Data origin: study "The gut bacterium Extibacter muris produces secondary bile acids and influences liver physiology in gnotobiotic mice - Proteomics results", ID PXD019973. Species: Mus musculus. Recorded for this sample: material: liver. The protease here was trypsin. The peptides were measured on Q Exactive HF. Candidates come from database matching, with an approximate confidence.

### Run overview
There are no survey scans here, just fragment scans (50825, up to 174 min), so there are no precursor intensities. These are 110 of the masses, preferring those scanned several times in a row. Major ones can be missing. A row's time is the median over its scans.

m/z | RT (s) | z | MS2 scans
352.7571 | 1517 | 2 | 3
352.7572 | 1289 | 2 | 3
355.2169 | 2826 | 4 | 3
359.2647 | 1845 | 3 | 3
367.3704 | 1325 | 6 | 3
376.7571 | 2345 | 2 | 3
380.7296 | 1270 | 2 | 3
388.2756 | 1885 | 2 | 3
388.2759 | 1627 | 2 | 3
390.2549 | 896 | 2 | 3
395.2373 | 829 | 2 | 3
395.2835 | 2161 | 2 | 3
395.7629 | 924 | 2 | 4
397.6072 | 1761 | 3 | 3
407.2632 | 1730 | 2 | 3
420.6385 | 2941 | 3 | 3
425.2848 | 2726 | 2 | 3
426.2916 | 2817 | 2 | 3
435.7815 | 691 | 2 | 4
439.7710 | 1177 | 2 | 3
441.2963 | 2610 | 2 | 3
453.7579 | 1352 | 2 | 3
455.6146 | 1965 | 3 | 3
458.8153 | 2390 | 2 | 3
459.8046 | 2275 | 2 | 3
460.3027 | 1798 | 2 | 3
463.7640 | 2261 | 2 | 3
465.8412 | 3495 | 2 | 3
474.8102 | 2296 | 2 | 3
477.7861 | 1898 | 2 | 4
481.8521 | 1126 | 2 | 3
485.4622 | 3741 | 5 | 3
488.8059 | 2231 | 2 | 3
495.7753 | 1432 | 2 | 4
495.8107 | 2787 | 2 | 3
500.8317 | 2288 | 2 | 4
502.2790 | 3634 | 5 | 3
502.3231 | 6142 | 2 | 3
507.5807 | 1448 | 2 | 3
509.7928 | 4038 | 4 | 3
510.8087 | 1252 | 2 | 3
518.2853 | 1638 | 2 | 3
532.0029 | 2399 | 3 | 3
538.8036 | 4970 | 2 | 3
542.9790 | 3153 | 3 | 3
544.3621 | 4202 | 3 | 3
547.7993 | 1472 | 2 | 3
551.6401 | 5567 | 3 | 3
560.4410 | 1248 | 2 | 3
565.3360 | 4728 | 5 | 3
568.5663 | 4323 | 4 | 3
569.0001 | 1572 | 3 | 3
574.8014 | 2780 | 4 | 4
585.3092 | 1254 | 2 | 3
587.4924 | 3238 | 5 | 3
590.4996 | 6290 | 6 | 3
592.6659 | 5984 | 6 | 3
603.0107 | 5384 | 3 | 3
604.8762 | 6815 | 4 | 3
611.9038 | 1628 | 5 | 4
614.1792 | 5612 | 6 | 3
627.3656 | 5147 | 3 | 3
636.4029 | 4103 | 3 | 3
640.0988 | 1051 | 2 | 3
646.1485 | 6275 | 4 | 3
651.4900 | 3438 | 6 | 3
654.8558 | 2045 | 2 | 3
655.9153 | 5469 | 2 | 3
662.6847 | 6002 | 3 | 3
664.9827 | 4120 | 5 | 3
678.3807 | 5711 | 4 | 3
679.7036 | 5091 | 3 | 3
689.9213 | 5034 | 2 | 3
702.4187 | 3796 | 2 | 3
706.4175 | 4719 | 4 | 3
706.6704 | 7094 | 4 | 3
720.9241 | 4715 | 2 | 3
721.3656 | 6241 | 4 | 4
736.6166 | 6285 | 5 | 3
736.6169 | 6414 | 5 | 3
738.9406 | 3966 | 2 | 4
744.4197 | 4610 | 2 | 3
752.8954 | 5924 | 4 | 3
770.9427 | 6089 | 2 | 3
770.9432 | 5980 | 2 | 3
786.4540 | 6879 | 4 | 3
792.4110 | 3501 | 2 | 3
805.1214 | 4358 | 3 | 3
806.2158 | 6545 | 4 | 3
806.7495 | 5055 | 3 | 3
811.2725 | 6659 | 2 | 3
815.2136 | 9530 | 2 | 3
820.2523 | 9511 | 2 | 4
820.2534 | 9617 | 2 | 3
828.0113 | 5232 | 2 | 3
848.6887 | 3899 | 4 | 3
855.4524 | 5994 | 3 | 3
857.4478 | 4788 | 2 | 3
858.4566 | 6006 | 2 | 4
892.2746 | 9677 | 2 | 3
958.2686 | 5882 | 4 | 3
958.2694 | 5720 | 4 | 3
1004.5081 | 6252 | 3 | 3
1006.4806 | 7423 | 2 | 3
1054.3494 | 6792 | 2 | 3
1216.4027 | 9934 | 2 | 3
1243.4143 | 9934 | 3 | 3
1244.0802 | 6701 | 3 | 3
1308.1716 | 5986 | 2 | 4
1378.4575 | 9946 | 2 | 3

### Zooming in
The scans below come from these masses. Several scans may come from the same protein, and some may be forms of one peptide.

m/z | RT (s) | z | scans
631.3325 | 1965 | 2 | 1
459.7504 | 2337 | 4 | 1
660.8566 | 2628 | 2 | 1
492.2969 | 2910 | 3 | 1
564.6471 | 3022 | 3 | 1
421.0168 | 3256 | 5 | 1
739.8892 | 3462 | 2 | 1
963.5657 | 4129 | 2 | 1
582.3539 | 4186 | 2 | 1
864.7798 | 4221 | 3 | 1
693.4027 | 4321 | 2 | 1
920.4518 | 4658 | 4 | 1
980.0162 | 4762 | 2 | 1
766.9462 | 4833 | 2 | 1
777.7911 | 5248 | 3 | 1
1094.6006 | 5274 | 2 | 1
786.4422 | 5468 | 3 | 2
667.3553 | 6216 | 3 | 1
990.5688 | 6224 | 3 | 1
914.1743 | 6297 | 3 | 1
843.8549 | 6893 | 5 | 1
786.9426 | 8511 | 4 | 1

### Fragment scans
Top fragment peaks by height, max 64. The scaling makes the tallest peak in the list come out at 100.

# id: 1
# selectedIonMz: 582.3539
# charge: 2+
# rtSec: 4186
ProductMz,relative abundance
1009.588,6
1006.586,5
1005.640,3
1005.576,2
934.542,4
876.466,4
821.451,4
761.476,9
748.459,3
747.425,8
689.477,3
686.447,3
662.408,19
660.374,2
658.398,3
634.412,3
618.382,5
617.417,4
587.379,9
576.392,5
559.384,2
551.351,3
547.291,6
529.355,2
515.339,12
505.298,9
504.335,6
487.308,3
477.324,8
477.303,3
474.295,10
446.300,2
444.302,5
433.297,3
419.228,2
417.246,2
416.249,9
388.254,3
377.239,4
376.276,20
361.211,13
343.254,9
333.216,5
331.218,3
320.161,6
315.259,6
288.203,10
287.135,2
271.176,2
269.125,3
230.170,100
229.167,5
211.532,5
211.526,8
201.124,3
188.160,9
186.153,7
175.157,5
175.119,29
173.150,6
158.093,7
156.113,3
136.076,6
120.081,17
Top candidate: [TMT6plex]-ITAFVVER - 0.99
From: Very long-chain specific acyl-CoA dehydrogenase, mitochondrial (Acadvl, P50544)
Peak identities: 175.119 (y1), 821.451 (y7), 343.254 (b1), 444.302 (b2), 515.339 (b3), 662.408 (b4), 761.476 (b5), 158.093 (y1-NH3), 287.135 (y2-NH3), 315.259 (a1), 634.412 (a4), 320.161 (internal-TAF), 419.228 (internal-TAFV), 120.081 (Imm-F), 230.170 (intact tag)

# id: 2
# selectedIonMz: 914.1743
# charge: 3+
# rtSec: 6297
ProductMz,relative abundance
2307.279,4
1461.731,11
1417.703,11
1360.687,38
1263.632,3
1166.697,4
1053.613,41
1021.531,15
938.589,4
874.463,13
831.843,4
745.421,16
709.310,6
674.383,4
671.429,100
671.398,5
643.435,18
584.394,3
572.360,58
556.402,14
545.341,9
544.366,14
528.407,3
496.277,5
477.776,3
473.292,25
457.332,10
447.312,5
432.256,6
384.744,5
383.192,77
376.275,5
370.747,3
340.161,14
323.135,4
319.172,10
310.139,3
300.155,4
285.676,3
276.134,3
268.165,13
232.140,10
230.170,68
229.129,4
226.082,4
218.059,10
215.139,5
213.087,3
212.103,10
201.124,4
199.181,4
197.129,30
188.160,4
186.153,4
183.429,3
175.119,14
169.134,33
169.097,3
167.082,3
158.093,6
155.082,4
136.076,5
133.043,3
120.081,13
Top candidate: DK[TMT6plex]VVPVADIITPNQFEAELLSGR - 0.99
From: Pyridoxal kinase (Pdxk, Q8K183)
Peak identities: 175.119 (y1), 232.140 (y2), 319.172 (y3), 432.256 (y4), 545.341 (y5), 674.383 (y6), 745.421 (y7), 874.463 (y8), 1021.531 (y9), 1263.632 (y11), 1360.687 (y12), 1461.731 (y13), 473.292 (b2), 572.360 (b3), 671.429 (b4), 384.744 (b5++), 938.589 (b7), 1053.613 (b8), 1166.697 (b9), 158.093 (y1-NH3), 544.366 (a3), 643.435 (a4), 169.134 (internal-VP-CO), 197.129 (internal-VP), 201.124 (internal-LS), 212.103 (internal-PN), 215.139 (internal-IT), 268.165 (internal-PVA), 276.134 (internal-QF), 300.155 (internal-ADI), 340.161 (internal-PNQ), 383.192 (internal-PVAD), 457.332 (internal-K[TMT6plex]V), 496.277 (internal-PVADI), 556.402 (internal-K[TMT6plex]VV), 120.081 (Imm-F), 230.170 (intact tag)

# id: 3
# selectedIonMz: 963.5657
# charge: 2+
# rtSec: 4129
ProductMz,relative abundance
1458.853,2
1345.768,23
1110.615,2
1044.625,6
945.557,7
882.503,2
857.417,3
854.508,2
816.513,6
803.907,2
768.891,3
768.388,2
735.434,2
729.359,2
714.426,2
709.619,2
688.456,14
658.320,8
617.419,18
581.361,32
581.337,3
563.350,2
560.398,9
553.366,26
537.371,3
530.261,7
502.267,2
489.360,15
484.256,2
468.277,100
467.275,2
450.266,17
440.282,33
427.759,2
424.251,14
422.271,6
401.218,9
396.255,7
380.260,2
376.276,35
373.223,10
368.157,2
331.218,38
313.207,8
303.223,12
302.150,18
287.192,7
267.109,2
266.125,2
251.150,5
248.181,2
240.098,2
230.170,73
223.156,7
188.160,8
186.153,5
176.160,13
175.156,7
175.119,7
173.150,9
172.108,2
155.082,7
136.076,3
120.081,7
Top candidate: [TMT6plex]-THLPGFVEQAGALK[TMT6plex] - 0.99
From: Peroxiredoxin-5, mitochondrial (Prdx5, P99029)
Peak identities: 376.276 (y1), 489.360 (y2), 560.398 (y3), 617.419 (y4), 688.456 (y5), 816.513 (y6), 945.557 (y7), 1044.625 (y8), 1345.768 (y11), 1458.853 (y12), 331.218 (b1), 468.277 (b2), 581.361 (b3), 735.434 (b5), 882.503 (b6), 1110.615 (b8), 450.266 (b2-H2O), 563.350 (b3-H2O), 303.223 (a1), 440.282 (a2), 553.366 (a3), 854.508 (a6), 155.082 (internal-PG), 223.156 (internal-HL-CO), 251.150 (internal-HL), 302.150 (internal-PGF), 401.218 (internal-PGFV), 530.261 (internal-PGFVE), 658.320 (internal-PGFVEQ), 120.081 (Imm-F), 230.170 (intact tag)

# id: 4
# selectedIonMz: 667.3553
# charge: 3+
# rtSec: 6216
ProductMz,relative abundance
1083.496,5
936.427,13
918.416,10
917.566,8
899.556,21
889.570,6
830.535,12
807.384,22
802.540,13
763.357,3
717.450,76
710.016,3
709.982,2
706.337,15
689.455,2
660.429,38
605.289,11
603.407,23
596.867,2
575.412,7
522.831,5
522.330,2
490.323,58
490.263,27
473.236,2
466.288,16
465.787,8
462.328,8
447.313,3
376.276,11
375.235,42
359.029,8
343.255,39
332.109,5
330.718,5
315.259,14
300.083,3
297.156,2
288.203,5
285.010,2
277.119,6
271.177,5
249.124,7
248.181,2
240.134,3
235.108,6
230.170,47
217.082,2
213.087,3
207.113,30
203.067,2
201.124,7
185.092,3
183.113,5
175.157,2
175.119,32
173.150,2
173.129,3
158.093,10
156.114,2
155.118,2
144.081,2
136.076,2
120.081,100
Top candidate: [TMT6plex]-LFIGGLSFETTDDSLR - 0.99
From: Heterogeneous nuclear ribonucleoprotein A3 (Hnrnpa3, Q8BG05)
Peak identities: 175.119 (y1), 288.203 (y2), 375.235 (y3), 490.263 (y4), 605.289 (y5), 706.337 (y6), 807.384 (y7), 936.427 (y8), 1083.496 (y9), 343.255 (b1), 490.323 (b2), 603.407 (b3), 660.429 (b4), 717.450 (b5), 830.535 (b6), 917.566 (b7), 158.093 (y1-NH3), 271.177 (y2-NH3), 473.236 (y4-NH3), 918.416 (y8-H2O), 899.556 (b7-H2O), 315.259 (a1), 462.328 (a2), 575.412 (a3), 689.455 (a5), 802.540 (a6), 889.570 (a7), 173.129 (internal-LS-CO), 183.113 (internal-LS-H2O), 201.124 (internal-LS), 203.067 (internal-DS), 207.113 (internal-SF-CO), 217.082 (internal-TD), 235.108 (internal-SF), 249.124 (internal-FE-CO), 277.119 (internal-FE), 332.109 (internal-TDD), 120.081 (Imm-F), 230.170 (intact tag)

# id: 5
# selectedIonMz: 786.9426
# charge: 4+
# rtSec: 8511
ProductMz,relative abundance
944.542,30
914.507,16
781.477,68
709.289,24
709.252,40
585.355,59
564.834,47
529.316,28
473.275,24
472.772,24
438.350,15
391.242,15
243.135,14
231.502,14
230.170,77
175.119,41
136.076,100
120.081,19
Top candidate: [TMT6plex]-VGAGAPVYLAAVLEYLTAEILELAGNAAR - 0.60
From: Histone H2AX (H2ax, P27661) (or a close relative), if the peptide is right
Peak identities: 175.119 (y1), 914.507 (y9), 585.355 (b5), 781.477 (b7), 944.542 (b8), 243.135 (internal-LE), 473.275 (internal-PVYL), 136.076 (Imm-Y), 230.170 (intact tag)

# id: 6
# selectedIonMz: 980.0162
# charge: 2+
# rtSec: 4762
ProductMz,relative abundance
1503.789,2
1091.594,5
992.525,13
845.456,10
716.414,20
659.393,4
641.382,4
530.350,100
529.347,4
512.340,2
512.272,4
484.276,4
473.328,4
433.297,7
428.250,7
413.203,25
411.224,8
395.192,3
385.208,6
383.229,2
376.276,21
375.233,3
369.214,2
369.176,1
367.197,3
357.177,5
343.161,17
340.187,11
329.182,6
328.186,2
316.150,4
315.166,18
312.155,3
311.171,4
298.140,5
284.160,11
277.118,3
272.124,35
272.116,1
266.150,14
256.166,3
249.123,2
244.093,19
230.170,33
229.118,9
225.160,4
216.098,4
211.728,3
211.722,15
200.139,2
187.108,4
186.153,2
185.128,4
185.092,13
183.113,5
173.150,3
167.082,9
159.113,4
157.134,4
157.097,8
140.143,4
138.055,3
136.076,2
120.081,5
Top candidate: VGDAIPSVEVFEGEPGK[TMT6plex] - 0.99
From: Peroxiredoxin-5, mitochondrial (Prdx5, P99029)
Peak identities: 376.276 (y1), 433.297 (y2), 530.350 (y3), 659.393 (y4), 716.414 (y5), 845.456 (y6), 992.525 (y7), 1091.594 (y8), 1503.789 (y12), 157.097 (b2), 272.124 (b3), 343.161 (b4), 512.340 (y3-H2O), 641.382 (y4-H2O), 315.166 (a4), 157.134 (internal-AI-CO), 159.113 (internal-SV-CO), 167.082 (internal-PS-H2O), 185.092 (internal-PS), 185.128 (internal-AI), 187.108 (internal-SV), 229.118 (internal-VE), 244.093 (internal-GDA), 249.123 (internal-FE-CO), 266.150 (internal-PSV-H2O), 277.118 (internal-FE), 284.160 (internal-PSV), 298.140 (internal-SVE-H2O), 316.150 (internal-SVE), 328.186 (internal-VEV), 357.177 (internal-GDAI), 369.214 (internal-AIPS), 413.203 (internal-PSVE), 512.272 (internal-PSVEV), 120.081 (Imm-F), 230.170 (intact tag)

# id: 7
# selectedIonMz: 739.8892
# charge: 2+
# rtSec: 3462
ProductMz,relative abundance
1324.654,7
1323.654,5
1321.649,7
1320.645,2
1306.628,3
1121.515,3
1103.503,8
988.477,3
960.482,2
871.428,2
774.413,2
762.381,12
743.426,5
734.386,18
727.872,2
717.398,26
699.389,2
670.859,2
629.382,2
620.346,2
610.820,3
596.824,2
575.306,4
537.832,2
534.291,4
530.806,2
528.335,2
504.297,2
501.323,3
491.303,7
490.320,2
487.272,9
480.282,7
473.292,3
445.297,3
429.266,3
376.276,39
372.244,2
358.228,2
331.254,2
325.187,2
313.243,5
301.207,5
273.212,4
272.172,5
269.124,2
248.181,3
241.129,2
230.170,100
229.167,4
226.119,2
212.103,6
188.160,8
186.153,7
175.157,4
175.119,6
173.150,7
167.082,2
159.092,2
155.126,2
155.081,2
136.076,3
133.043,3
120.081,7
Top candidate: no peptide assigned

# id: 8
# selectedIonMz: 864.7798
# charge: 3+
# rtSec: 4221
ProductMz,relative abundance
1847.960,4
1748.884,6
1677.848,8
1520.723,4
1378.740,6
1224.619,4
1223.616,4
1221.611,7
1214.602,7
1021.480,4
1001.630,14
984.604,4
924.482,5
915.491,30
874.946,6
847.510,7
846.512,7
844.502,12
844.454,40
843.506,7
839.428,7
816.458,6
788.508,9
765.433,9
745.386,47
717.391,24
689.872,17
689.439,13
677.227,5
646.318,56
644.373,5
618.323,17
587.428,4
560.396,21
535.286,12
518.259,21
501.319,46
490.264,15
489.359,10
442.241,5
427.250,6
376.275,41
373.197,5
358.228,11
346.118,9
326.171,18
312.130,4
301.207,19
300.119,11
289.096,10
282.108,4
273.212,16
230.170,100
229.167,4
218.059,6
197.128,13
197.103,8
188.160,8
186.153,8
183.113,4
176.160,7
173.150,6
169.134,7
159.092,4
Top candidate: [TMT6plex]-AGC[Carbamidomethyl]QVVAPSDMMDGRVEAIK[TMT6plex] - 0.99
From: Delta-aminolevulinic acid dehydratase (Alad, P10518)
Peak identities: 376.275 (y1), 489.359 (y2), 560.396 (y3), 689.439 (y4), 788.508 (y5), 1001.630 (y7), 501.319 (y7++), 1378.740 (y10), 689.872 (y10++), 1677.848 (y13), 839.428 (y13++), 1748.884 (y14), 874.946 (y14++), 1847.960 (y15), 924.482 (y15++), 301.207 (b1), 358.228 (b2), 518.259 (b3), 646.318 (b4), 745.386 (b5), 844.454 (b6), 915.491 (b7), 1214.602 (b10), 984.604 (y7-NH3), 273.212 (a1), 490.264 (a3), 618.323 (a4), 717.391 (a5), 816.458 (a6), 218.059 (internal-GC[Carbamidomethyl]), 282.108 (internal-PSD-H2O), 289.096 (internal-C[Carbamidomethyl]Q), 300.119 (internal-PSD), 346.118 (internal-GC[Carbamidomethyl]Q), 442.241 (internal-GRVE), 677.227 (internal-PSDMMD), 230.170 (intact tag)

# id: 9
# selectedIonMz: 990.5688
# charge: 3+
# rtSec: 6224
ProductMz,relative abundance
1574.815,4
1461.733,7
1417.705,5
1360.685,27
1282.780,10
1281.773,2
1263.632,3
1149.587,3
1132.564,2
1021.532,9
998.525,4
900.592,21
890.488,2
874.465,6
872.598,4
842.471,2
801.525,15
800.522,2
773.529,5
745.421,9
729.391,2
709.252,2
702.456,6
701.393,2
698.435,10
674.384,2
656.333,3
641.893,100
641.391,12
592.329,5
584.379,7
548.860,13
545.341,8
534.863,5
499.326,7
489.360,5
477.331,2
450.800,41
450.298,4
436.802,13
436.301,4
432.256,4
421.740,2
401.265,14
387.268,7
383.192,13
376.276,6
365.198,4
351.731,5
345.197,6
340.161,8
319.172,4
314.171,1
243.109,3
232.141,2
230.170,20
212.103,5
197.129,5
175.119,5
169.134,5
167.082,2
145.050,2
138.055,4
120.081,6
Against scan 2, the neutral mass is about 229.18 Da heavier. The peaks in common include scan 2's y5, y6, y7, y8, y9, y11, y12 and y13. Shifted by that mass, divided by the ion's charge: that scan's b4 to 900.592, b5++ to 499.326, b8 to 1282.780.
Top candidate: [TMT6plex]-DK[TMT6plex]VVPVADIITPNQFEAELLSGR - 0.90
From: Pyridoxal kinase (Pdxk, Q8K183)
Peak identities: 175.119 (y1), 232.141 (y2), 319.172 (y3), 432.256 (y4), 545.341 (y5), 674.384 (y6), 745.421 (y7), 874.465 (y8), 1021.532 (y9), 1149.587 (y10), 1263.632 (y11), 1360.685 (y12), 1461.733 (y13), 1574.815 (y14), 345.197 (b1), 702.456 (b2), 351.731 (b2++), 801.525 (b3), 401.265 (b3++), 900.592 (b4), 450.800 (b4++), 499.326 (b5++), 548.860 (b6++), 584.379 (b7++), 1282.780 (b8), 641.893 (b8++), 698.435 (b9++), 1132.564 (y10-NH3), 773.529 (a3), 872.598 (a4), 169.134 (internal-VP-CO), 197.129 (internal-VP), 212.103 (internal-PN), 243.109 (internal-NQ), 314.171 (internal-AEL), 340.161 (internal-PNQ), 383.192 (internal-PVAD), 120.081 (Imm-F), 230.170 (intact tag)

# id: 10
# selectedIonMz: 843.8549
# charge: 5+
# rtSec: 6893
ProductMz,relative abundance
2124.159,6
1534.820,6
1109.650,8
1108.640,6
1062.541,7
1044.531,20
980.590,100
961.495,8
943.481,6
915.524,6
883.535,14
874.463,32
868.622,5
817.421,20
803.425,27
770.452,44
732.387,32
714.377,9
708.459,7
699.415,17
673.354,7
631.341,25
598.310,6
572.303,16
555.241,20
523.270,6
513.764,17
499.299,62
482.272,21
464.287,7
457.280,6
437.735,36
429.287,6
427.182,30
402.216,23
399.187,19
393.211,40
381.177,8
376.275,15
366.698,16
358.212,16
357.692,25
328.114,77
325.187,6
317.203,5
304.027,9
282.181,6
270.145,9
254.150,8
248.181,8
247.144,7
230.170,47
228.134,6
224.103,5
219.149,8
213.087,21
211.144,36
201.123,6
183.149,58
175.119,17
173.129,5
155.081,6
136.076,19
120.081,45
Top candidate: [TMT6plex]-SWQTAASTVSASNLIYPIFVTDVPDDVQPIASLPGVAR - 0.90
From: Delta-aminolevulinic acid dehydratase (Alad, P10518)
Peak identities: 175.119 (y1), 499.299 (y5), 699.415 (y7), 770.452 (y8), 883.535 (y9), 980.590 (y10), 1108.640 (y11), 1534.820 (y15), 317.203 (b1), 631.341 (b3), 732.387 (b4), 803.425 (b5), 874.463 (b6), 961.495 (b7), 1062.541 (b8), 482.272 (y5-NH3), 714.377 (b4-H2O), 943.481 (b7-H2O), 1044.531 (b8-H2O), 155.081 (internal-PG), 173.129 (internal-TV-CO), 183.149 (internal-PI-CO), 201.123 (internal-TV), 211.144 (internal-PI), 213.087 (internal-PD), 219.149 (internal-FV-CO), 228.134 (internal-NL), 247.144 (internal-FV), 254.150 (internal-PGV), 282.181 (internal-PIA), 325.187 (internal-VQP), 328.114 (internal-PDD), 358.212 (internal-PIF), 427.182 (internal-DVPD), 457.280 (internal-PIFV), 555.241 (internal-PDDVQ), 673.354 (internal-PIFVTD), 120.081 (Imm-F), 136.076 (Imm-Y), 230.170 (intact tag), 1109.650 (y11 isotope)

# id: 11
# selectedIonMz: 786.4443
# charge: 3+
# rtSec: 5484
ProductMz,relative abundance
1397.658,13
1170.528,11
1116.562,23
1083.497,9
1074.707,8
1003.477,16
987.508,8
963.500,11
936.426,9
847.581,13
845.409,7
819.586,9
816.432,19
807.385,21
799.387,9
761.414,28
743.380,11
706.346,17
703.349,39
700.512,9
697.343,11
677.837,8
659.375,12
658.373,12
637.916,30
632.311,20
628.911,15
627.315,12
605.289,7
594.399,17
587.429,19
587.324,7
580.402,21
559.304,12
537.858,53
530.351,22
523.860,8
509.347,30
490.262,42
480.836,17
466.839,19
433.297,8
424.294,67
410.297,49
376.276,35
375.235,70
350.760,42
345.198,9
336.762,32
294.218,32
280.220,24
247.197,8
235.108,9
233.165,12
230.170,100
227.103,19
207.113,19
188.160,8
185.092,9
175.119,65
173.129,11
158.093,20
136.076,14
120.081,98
Against scan 4, this peptide measures about 357.27 Da heavier. Recurring here: that scan's y1, y3, y4, y5, y7, y8 and y9. Shifted by that mass: that scan's b1 to 700.512 (b2 here), b2 to 847.581 (b3 here), b5 to 1074.707 (b6 here).
Top candidate: [TMT6plex]-K[TMT6plex]LFIGGLSFETTDDSLR - 0.99
From: Heterogeneous nuclear ribonucleoprotein A3 (Hnrnpa3, Q8BG05)
Peak identities: 175.119 (y1), 375.235 (y3), 490.262 (y4), 605.289 (y5), 807.385 (y7), 936.426 (y8), 1083.497 (y9), 1170.528 (y10), 1397.658 (y13), 587.429 (b1), 294.218 (b1++), 700.512 (b2), 350.760 (b2++), 847.581 (b3), 424.294 (b3++), 480.836 (b4++), 509.347 (b5++), 1074.707 (b6), 537.858 (b6++), 594.399 (b7++), 637.916 (b8++), 158.093 (y1-NH3), 628.911 (b8-H2O++), 819.586 (a3), 207.113 (internal-SF-CO), 235.108 (internal-SF), 120.081 (Imm-F), 230.170 (intact tag)

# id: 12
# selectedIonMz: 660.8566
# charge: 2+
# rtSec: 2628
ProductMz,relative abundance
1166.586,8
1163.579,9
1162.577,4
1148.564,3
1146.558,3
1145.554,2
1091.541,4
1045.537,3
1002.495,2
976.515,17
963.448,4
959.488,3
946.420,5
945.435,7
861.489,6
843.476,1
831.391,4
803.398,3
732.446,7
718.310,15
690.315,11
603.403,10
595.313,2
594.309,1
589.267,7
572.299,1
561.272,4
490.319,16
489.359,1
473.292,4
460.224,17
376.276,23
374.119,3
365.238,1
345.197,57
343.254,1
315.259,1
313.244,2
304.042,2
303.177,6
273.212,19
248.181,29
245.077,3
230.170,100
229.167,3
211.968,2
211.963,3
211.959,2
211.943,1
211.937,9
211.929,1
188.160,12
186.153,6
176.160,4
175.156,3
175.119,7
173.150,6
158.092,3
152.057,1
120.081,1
Top candidate: [TMT6plex]-N[Deamidated]DEELNK[TMT6plex] - 0.99
From: Histone H2AX (H2ax, P27661) (or a close relative)
Peak identities: 376.276 (y1), 490.319 (y2), 603.403 (y3), 732.446 (y4), 861.489 (y5), 976.515 (y6), 345.197 (b1), 460.224 (b2), 589.267 (b3), 718.310 (b4), 831.391 (b5), 945.435 (b6), 473.292 (y2-NH3), 843.476 (y5-H2O), 959.488 (y6-NH3), 561.272 (a3), 690.315 (a4), 803.398 (a5), 245.077 (internal-DE), 374.119 (internal-DEE), 230.170 (intact tag)

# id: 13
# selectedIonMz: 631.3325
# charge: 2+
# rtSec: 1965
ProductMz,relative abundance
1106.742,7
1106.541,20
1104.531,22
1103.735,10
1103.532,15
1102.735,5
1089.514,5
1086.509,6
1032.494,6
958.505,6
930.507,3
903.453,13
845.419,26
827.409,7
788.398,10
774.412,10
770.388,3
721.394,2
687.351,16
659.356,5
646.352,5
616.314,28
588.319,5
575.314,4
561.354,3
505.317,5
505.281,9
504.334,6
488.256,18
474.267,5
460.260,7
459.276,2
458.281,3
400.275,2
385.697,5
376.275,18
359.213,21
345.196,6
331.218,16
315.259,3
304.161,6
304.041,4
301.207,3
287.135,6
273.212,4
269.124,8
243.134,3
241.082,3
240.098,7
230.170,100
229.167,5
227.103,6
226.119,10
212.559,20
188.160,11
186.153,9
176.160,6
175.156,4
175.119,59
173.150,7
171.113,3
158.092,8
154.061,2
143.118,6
Top candidate: [TMT6plex]-EEQATGLER - 0.99
From: Cytochrome c oxidase subunit 5B, mitochondrial (Cox5b, P19536)
Peak identities: 175.119 (y1), 304.161 (y2), 474.267 (y4), 575.314 (y5), 646.352 (y6), 774.412 (y7), 903.453 (y8), 359.213 (b1), 488.256 (b2), 616.314 (b3), 687.351 (b4), 788.398 (b5), 845.419 (b6), 958.505 (b7), 158.092 (y1-NH3), 287.135 (y2-NH3), 770.388 (b5-H2O), 827.409 (b6-H2O), 331.218 (a1), 460.260 (a2), 588.319 (a3), 659.356 (a4), 930.507 (a7), 143.118 (internal-GL-CO), 171.113 (internal-GL), 243.134 (internal-LE), 230.170 (intact tag)

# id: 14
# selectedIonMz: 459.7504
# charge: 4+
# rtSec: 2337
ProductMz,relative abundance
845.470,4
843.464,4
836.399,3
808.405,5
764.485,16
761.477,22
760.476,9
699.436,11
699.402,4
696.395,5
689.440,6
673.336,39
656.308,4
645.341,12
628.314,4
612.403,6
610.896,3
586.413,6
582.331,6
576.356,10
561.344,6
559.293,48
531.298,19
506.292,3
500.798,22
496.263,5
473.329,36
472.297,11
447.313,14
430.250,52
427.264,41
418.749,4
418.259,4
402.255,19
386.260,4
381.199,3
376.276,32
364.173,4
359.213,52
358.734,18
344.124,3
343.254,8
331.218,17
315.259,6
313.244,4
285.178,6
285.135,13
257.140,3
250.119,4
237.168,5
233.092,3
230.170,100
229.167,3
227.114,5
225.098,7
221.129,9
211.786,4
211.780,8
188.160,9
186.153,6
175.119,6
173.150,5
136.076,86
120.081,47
Top candidate: [TMT6plex]-EAENYFHSRPK[TMT6plex] - 0.99
From: Pyridoxine-5'-phosphate oxidase (Pnpo, Q91XF0)
Peak identities: 376.276 (y1), 473.329 (y2), 237.168 (y2++), 358.734 (y4++), 427.264 (y5++), 285.178 (y5+++), 500.798 (y6++), 582.331 (y7++), 359.213 (b1), 430.250 (b2), 559.293 (b3), 673.336 (b4), 836.399 (b5), 612.403 (y3-NH3), 699.436 (y4-NH3), 418.259 (y5-H2O++), 418.749 (y5-NH3++), 656.308 (b4-NH3), 331.218 (a1), 402.255 (a2), 531.298 (a3), 645.341 (a4), 808.405 (a5), 225.098 (internal-HS), 257.140 (internal-FH-CO), 285.135 (internal-FH), 381.199 (internal-HSR), 120.081 (Imm-F), 136.076 (Imm-Y), 230.170 (intact tag)

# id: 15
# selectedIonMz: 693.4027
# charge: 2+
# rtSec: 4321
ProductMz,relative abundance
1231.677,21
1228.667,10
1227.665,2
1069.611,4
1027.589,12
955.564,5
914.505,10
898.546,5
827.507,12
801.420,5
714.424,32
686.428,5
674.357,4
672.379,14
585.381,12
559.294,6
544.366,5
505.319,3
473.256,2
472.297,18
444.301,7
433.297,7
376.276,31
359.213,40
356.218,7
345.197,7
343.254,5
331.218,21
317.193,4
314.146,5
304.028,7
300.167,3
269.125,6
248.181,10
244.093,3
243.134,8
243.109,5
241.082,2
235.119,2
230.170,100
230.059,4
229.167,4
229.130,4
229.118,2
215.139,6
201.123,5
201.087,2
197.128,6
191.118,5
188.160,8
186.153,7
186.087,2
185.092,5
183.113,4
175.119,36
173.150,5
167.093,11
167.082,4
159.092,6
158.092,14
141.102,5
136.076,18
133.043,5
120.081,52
Top candidate: [TMT6plex]-EILELAGNAAR - 0.99
From: Histone H2AX (H2ax, P27661) (or a close relative)
Peak identities: 175.119 (y1), 317.193 (y3), 559.294 (y6), 672.379 (y7), 801.420 (y8), 914.505 (y9), 1027.589 (y10), 359.213 (b1), 472.297 (b2), 585.381 (b3), 714.424 (b4), 827.507 (b5), 898.546 (b6), 955.564 (b7), 1069.611 (b8), 158.092 (y1-NH3), 229.130 (y2-NH3), 300.167 (y3-NH3), 331.218 (a1), 444.301 (a2), 686.428 (a4), 243.109 (internal-AGN), 314.146 (internal-AGNA), 356.218 (internal-ILE), 230.170 (intact tag)

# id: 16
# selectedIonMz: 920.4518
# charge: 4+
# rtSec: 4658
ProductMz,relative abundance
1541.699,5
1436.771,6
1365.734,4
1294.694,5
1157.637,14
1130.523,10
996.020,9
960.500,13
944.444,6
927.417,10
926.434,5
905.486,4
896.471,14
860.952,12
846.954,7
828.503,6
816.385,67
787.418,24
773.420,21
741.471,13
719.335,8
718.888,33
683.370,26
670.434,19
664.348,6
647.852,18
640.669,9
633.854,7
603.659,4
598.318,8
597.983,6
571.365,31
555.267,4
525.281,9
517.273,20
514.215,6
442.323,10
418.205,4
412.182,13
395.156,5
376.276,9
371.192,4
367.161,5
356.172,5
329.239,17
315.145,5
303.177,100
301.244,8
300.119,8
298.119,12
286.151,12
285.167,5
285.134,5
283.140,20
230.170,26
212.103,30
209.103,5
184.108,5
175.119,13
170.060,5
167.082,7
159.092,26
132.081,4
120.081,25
Top candidate: [TMT6plex]-VLEVASGSGQHAAHFAQAFPNAEWQPSDVDQR - 0.99
From: Methyltransferase-like 26 (Mettl26, Q9DCS2)
Peak identities: 175.119 (y1), 303.177 (y2), 418.205 (y3), 517.273 (y4), 719.335 (y6), 816.385 (y7), 944.444 (y8), 1130.523 (y9), 1541.699 (y13), 329.239 (b1), 442.323 (b2), 571.365 (b3), 670.434 (b4), 741.471 (b5), 828.503 (b6), 1157.637 (b10), 1294.694 (b11), 647.852 (b11++), 1365.734 (b12), 683.370 (b12++), 1436.771 (b13), 718.888 (b13++), 787.418 (b14++), 525.281 (b14+++), 860.952 (b15++), 896.471 (b16++), 597.983 (b16+++), 960.500 (b17++), 640.669 (b17+++), 996.020 (b18++), 664.348 (b18+++), 285.167 (y2-H2O), 286.151 (y2-NH3), 926.434 (y8-H2O), 927.417 (y8-NH3), 301.244 (a1), 184.108 (internal-PN-CO), 209.103 (internal-HA), 212.103 (internal-PN), 283.140 (internal-PNA), 285.134 (internal-HF), 300.119 (internal-PSD), 315.145 (internal-WQ), 356.172 (internal-AHF), 412.182 (internal-PNAE), 514.215 (internal-PSDVD), 120.081 (Imm-F), 159.092 (Imm-W), 230.170 (intact tag), 598.318 (b16+++ isotope)

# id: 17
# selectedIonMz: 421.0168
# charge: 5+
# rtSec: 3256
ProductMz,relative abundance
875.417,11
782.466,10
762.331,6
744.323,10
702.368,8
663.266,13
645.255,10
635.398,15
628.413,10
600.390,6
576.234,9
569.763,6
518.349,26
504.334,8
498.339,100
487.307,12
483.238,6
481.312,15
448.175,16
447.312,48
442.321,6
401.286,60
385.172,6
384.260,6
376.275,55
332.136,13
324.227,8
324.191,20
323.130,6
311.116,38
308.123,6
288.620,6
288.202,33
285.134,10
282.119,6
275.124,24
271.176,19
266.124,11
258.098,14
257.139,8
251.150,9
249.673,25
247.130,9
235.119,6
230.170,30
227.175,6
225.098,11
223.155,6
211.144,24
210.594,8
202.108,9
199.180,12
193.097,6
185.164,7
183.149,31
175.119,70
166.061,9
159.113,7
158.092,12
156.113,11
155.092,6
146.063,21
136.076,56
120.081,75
Top candidate: [Acetyl]-MHHQSVLHSGYFHPLLR - 0.99
From: Delta-aminolevulinic acid dehydratase (Alad, P10518)
Peak identities: 175.119 (y1), 288.202 (y2), 401.286 (y3), 498.339 (y4), 249.673 (y4++), 635.398 (y5), 782.466 (y6), 311.116 (b2), 448.175 (b3), 576.234 (b4), 288.620 (b4++), 663.266 (b5), 332.136 (b5++), 762.331 (b6), 875.417 (b7), 158.092 (y1-NH3), 271.176 (y2-NH3), 384.260 (y3-NH3), 481.312 (y4-NH3), 645.255 (b5-H2O), 323.130 (b5-H2O++), 744.323 (b6-H2O), 569.763 (b10-H2O++), 146.063 (a1), 183.149 (internal-PL-CO), 199.180 (internal-LL-CO), 211.144 (internal-PL), 223.155 (internal-LH-CO), 225.098 (internal-HS), 227.175 (internal-LL), 235.119 (internal-HP), 247.130 (internal-HH-CO), 251.150 (internal-LH), 257.139 (internal-FH-CO), 266.124 (internal-HQ), 275.124 (internal-HH), 282.119 (internal-HSG), 285.134 (internal-FH), 308.123 (internal-SGY), 324.227 (internal-PLL), 120.081 (Imm-F), 136.076 (Imm-Y)

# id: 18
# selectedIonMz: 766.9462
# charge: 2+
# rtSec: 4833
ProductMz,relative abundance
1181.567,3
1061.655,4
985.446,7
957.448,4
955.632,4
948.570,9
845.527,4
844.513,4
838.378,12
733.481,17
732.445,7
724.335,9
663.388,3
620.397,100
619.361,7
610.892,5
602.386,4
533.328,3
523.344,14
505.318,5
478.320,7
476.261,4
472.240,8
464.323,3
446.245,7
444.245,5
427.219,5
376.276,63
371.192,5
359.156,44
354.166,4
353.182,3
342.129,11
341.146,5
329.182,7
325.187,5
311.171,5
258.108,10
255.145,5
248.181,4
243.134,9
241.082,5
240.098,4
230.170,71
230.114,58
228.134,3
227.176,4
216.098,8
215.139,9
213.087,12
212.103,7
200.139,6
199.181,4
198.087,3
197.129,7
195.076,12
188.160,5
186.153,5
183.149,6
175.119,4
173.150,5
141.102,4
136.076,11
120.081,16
Top candidate: unidentified
Some peaks fit a peptide that may have been co-isolated: [TMT6plex]-TDYDNFLM[Oxidation]AHLINEK[TMT6plex], charge 3, m/z 766.73; its peaks: 376.276 (y1), 446.245 (b2), 505.318 (y2), 619.361 (y3), 724.335 (b4), 732.445 (y4), 838.378 (b5), 845.527 (y5), 985.446 (b6)

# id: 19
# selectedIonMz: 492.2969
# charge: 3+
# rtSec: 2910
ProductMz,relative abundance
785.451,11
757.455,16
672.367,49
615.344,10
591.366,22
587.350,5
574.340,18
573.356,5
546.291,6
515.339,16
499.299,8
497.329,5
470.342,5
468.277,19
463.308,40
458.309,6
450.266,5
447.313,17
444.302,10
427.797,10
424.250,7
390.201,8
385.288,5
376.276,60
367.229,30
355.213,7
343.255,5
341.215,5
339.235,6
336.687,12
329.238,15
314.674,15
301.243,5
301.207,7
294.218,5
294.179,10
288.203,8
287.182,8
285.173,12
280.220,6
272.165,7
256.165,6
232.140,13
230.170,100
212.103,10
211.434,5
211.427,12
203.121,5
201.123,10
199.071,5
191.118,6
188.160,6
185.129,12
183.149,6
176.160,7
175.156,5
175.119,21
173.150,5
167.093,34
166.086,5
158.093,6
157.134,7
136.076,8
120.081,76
Top candidate: [TMT6plex]-HTFGLVQSK[TMT6plex] - 0.99
From: Transmembrane protein 205 (Tmem205, Q91XE8)
Peak identities: 376.276 (y1), 463.308 (y2), 591.366 (y3), 367.229 (b1), 468.277 (b2), 615.344 (b3), 672.367 (b4), 336.687 (b4++), 785.451 (b5), 573.356 (y3-H2O), 574.340 (y3-NH3), 287.182 (y3-H2O++), 450.266 (b2-H2O), 339.235 (a1), 587.350 (a3), 757.455 (a5), 341.215 (internal-LVQ), 120.081 (Imm-F), 230.170 (intact tag)

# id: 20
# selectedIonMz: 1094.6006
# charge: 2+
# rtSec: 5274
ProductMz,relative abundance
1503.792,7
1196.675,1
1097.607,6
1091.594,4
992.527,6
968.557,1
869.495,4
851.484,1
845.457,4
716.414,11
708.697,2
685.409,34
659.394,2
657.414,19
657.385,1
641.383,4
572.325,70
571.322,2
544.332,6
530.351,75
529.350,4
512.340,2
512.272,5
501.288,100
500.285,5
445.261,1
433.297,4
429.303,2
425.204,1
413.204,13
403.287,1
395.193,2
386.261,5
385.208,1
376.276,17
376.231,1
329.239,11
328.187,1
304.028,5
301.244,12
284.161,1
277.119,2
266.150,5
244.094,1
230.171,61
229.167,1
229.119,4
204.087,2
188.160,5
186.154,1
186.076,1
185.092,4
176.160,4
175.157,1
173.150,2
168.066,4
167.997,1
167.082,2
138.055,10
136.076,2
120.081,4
Compared with scan 6, the neutral mass is about 229.17 Da heavier. Shared peaks include that scan's y2, y3, y4, y5, y6, y7, y8 and y12. Moved by the same mass: that scan's b2 to 386.261, b3 to 501.288, b4 to 572.325.
Top candidate: [TMT6plex]-VGDAIPSVEVFEGEPGK[TMT6plex] - 0.99
From: Peroxiredoxin-5, mitochondrial (Prdx5, P99029)
Peak identities: 376.276 (y1), 433.297 (y2), 530.351 (y3), 659.394 (y4), 716.414 (y5), 845.457 (y6), 992.527 (y7), 1091.594 (y8), 1503.792 (y12), 329.239 (b1), 386.261 (b2), 501.288 (b3), 572.325 (b4), 685.409 (b5), 869.495 (b7), 968.557 (b8), 1097.607 (b9), 1196.675 (b10), 512.340 (y3-H2O), 641.383 (y4-H2O), 851.484 (b7-H2O), 301.244 (a1), 544.332 (a4), 657.414 (a5), 167.082 (internal-PS-H2O), 185.092 (internal-PS), 229.119 (internal-VE), 244.094 (internal-GDA), 266.150 (internal-PSV-H2O), 277.119 (internal-FE), 284.161 (internal-PSV), 328.187 (internal-VEV), 413.204 (internal-PSVE), 512.272 (internal-PSVEV), 120.081 (Imm-F), 230.171 (intact tag)

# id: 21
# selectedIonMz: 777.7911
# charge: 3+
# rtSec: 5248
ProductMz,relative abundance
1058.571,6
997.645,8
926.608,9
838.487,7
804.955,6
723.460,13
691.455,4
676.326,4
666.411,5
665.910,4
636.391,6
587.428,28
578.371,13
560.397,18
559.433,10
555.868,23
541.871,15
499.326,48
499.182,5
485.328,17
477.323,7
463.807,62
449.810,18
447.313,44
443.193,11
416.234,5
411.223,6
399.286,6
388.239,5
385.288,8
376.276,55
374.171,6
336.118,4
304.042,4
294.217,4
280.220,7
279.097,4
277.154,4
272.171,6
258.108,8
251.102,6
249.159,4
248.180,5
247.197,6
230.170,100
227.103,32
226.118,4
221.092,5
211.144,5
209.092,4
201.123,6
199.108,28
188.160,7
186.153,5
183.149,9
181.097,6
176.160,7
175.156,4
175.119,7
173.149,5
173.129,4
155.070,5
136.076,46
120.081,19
Top candidate: [TMT6plex]-K[TMT6plex]PLEALYGYDYLAK[TMT6plex] - 0.99
From: Serine hydrolase BPHL (Bphl, Q8R164)
Peak identities: 376.276 (y1), 447.313 (y2), 560.397 (y3), 723.460 (y4), 838.487 (y5), 1058.571 (y7), 587.428 (b1), 294.217 (b1++), 399.286 (b3++), 926.608 (b4), 463.807 (b4++), 997.645 (b5), 499.326 (b5++), 555.868 (b6++), 665.910 (b8++), 804.955 (b10++), 559.433 (a1), 183.149 (internal-PL-CO), 211.144 (internal-PL), 221.092 (internal-YG), 249.159 (internal-LY-CO), 251.102 (internal-YD-CO), 277.154 (internal-LY), 279.097 (internal-YD), 336.118 (internal-GYD), 411.223 (internal-PLEA), 499.182 (internal-YGYD), 136.076 (Imm-Y), 230.170 (intact tag), 666.411 (b8++ isotope)

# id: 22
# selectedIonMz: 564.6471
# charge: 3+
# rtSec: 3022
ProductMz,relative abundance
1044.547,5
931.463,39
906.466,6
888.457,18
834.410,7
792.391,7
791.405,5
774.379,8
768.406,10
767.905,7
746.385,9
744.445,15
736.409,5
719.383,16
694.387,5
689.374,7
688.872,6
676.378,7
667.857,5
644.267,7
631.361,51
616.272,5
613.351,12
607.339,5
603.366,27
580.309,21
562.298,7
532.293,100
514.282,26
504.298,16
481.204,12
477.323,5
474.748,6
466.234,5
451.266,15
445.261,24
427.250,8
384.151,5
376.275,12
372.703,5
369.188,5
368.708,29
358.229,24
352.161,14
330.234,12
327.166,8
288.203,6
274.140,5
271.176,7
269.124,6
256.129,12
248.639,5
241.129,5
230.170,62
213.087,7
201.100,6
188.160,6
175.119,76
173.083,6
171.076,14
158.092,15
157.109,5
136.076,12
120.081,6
Top candidate: [TMT6plex]-QSSVIPDREYLR - 0.99
From: Pyridoxine-5'-phosphate oxidase (Pnpo, Q91XF0)
Peak identities: 175.119 (y1), 288.203 (y2), 451.266 (y3), 580.309 (y4), 736.409 (y5), 368.708 (y5++), 474.748 (y7++), 667.857 (y11++), 358.229 (b1), 445.261 (b2), 532.293 (b3), 631.361 (b4), 744.445 (b5), 157.109 (y1-H2O), 158.092 (y1-NH3), 271.176 (y2-NH3), 562.298 (y4-H2O), 719.383 (y5-NH3), 834.410 (y6-NH3), 931.463 (y7-NH3), 466.234 (y7-NH3++), 1044.547 (y8-NH3), 427.250 (b2-H2O), 514.282 (b3-H2O), 613.351 (b4-H2O), 330.234 (a1), 504.298 (a3), 603.366 (a4), 213.087 (internal-PD), 256.129 (internal-SSV-H2O), 274.140 (internal-SSV), 369.188 (internal-PDR), 774.379 (internal-PDREYL), 136.076 (Imm-Y), 230.170 (intact tag)

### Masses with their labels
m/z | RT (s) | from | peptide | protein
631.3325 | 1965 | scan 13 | [TMT6plex]-EEQATGLER | Cox5b
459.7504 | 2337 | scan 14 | [TMT6plex]-EAENYFHSRPK[TMT6plex] | Pnpo
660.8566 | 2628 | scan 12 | [TMT6plex]-N[Deamidated]DEELNK[TMT6plex] | H2ax (or a close relative)
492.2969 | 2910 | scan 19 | [TMT6plex]-HTFGLVQSK[TMT6plex] | Tmem205
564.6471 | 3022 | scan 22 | [TMT6plex]-QSSVIPDREYLR | Pnpo
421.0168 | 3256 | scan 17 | [Acetyl]-MHHQSVLHSGYFHPLLR | Alad
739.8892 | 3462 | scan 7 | unknown | -
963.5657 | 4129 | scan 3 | [TMT6plex]-THLPGFVEQAGALK[TMT6plex] | Prdx5
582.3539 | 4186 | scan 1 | [TMT6plex]-ITAFVVER | Acadvl
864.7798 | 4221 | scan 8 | [TMT6plex]-AGC[Carbamidomethyl]QVVAPSDMMDGRVEAIK[TMT6plex] | Alad
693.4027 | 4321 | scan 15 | [TMT6plex]-EILELAGNAAR | H2ax (or a close relative)
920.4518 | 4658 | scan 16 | [TMT6plex]-VLEVASGSGQHAAHFAQAFPNAEWQPSDVDQR | Mettl26
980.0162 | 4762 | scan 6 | VGDAIPSVEVFEGEPGK[TMT6plex] | Prdx5
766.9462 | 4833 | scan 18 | unknown | -
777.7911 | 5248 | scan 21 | [TMT6plex]-K[TMT6plex]PLEALYGYDYLAK[TMT6plex] | Bphl
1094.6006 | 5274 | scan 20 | [TMT6plex]-VGDAIPSVEVFEGEPGK[TMT6plex] | Prdx5
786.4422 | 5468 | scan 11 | [TMT6plex]-K[TMT6plex]LFIGGLSFETTDDSLR | Hnrnpa3
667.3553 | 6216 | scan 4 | [TMT6plex]-LFIGGLSFETTDDSLR | Hnrnpa3
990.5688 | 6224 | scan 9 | [TMT6plex]-DK[TMT6plex]VVPVADIITPNQFEAELLSGR | Pdxk
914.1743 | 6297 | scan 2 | DK[TMT6plex]VVPVADIITPNQFEAELLSGR | Pdxk
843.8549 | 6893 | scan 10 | [TMT6plex]-SWQTAASTVSASNLIYPIFVTDVPDDVQPIASLPGVAR | Alad
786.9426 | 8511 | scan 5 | [TMT6plex]-VGAGAPVYLAAVLEYLTAEILELAGNAAR (uncertain) | H2ax (or a close relative), if the peptide is right

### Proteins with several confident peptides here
- Scans 3, 6 and 20: 2 peptides of Peroxiredoxin-5, mitochondrial (Prdx5, P99029). These scans cover residues 54-70 and 99-112 of its 210 residues.
- Scans 4 and 11: 2 peptides of Heterogeneous nuclear ribonucleoprotein A3 (Hnrnpa3, Q8BG05). These scans cover residues 36-52 of its 379 residues.
- Scans 8, 10 and 17: 3 peptides of Delta-aminolevulinic acid dehydratase (Alad, P10518). These scans cover residues 1-55 and 160-179 of its 330 residues.
- Scans 12 and 15: 2 peptides of Histone H2AX (H2ax, P27661). These scans cover residues 62-72 and 90-96 of its 143 residues. Each could also come from a close relative. Scan 5 may belong here too.
- Scans 14 and 22: 2 peptides of Pyridoxine-5'-phosphate oxidase (Pnpo, Q91XF0). These scans cover residues 153-163 and 174-185 of its 261 residues.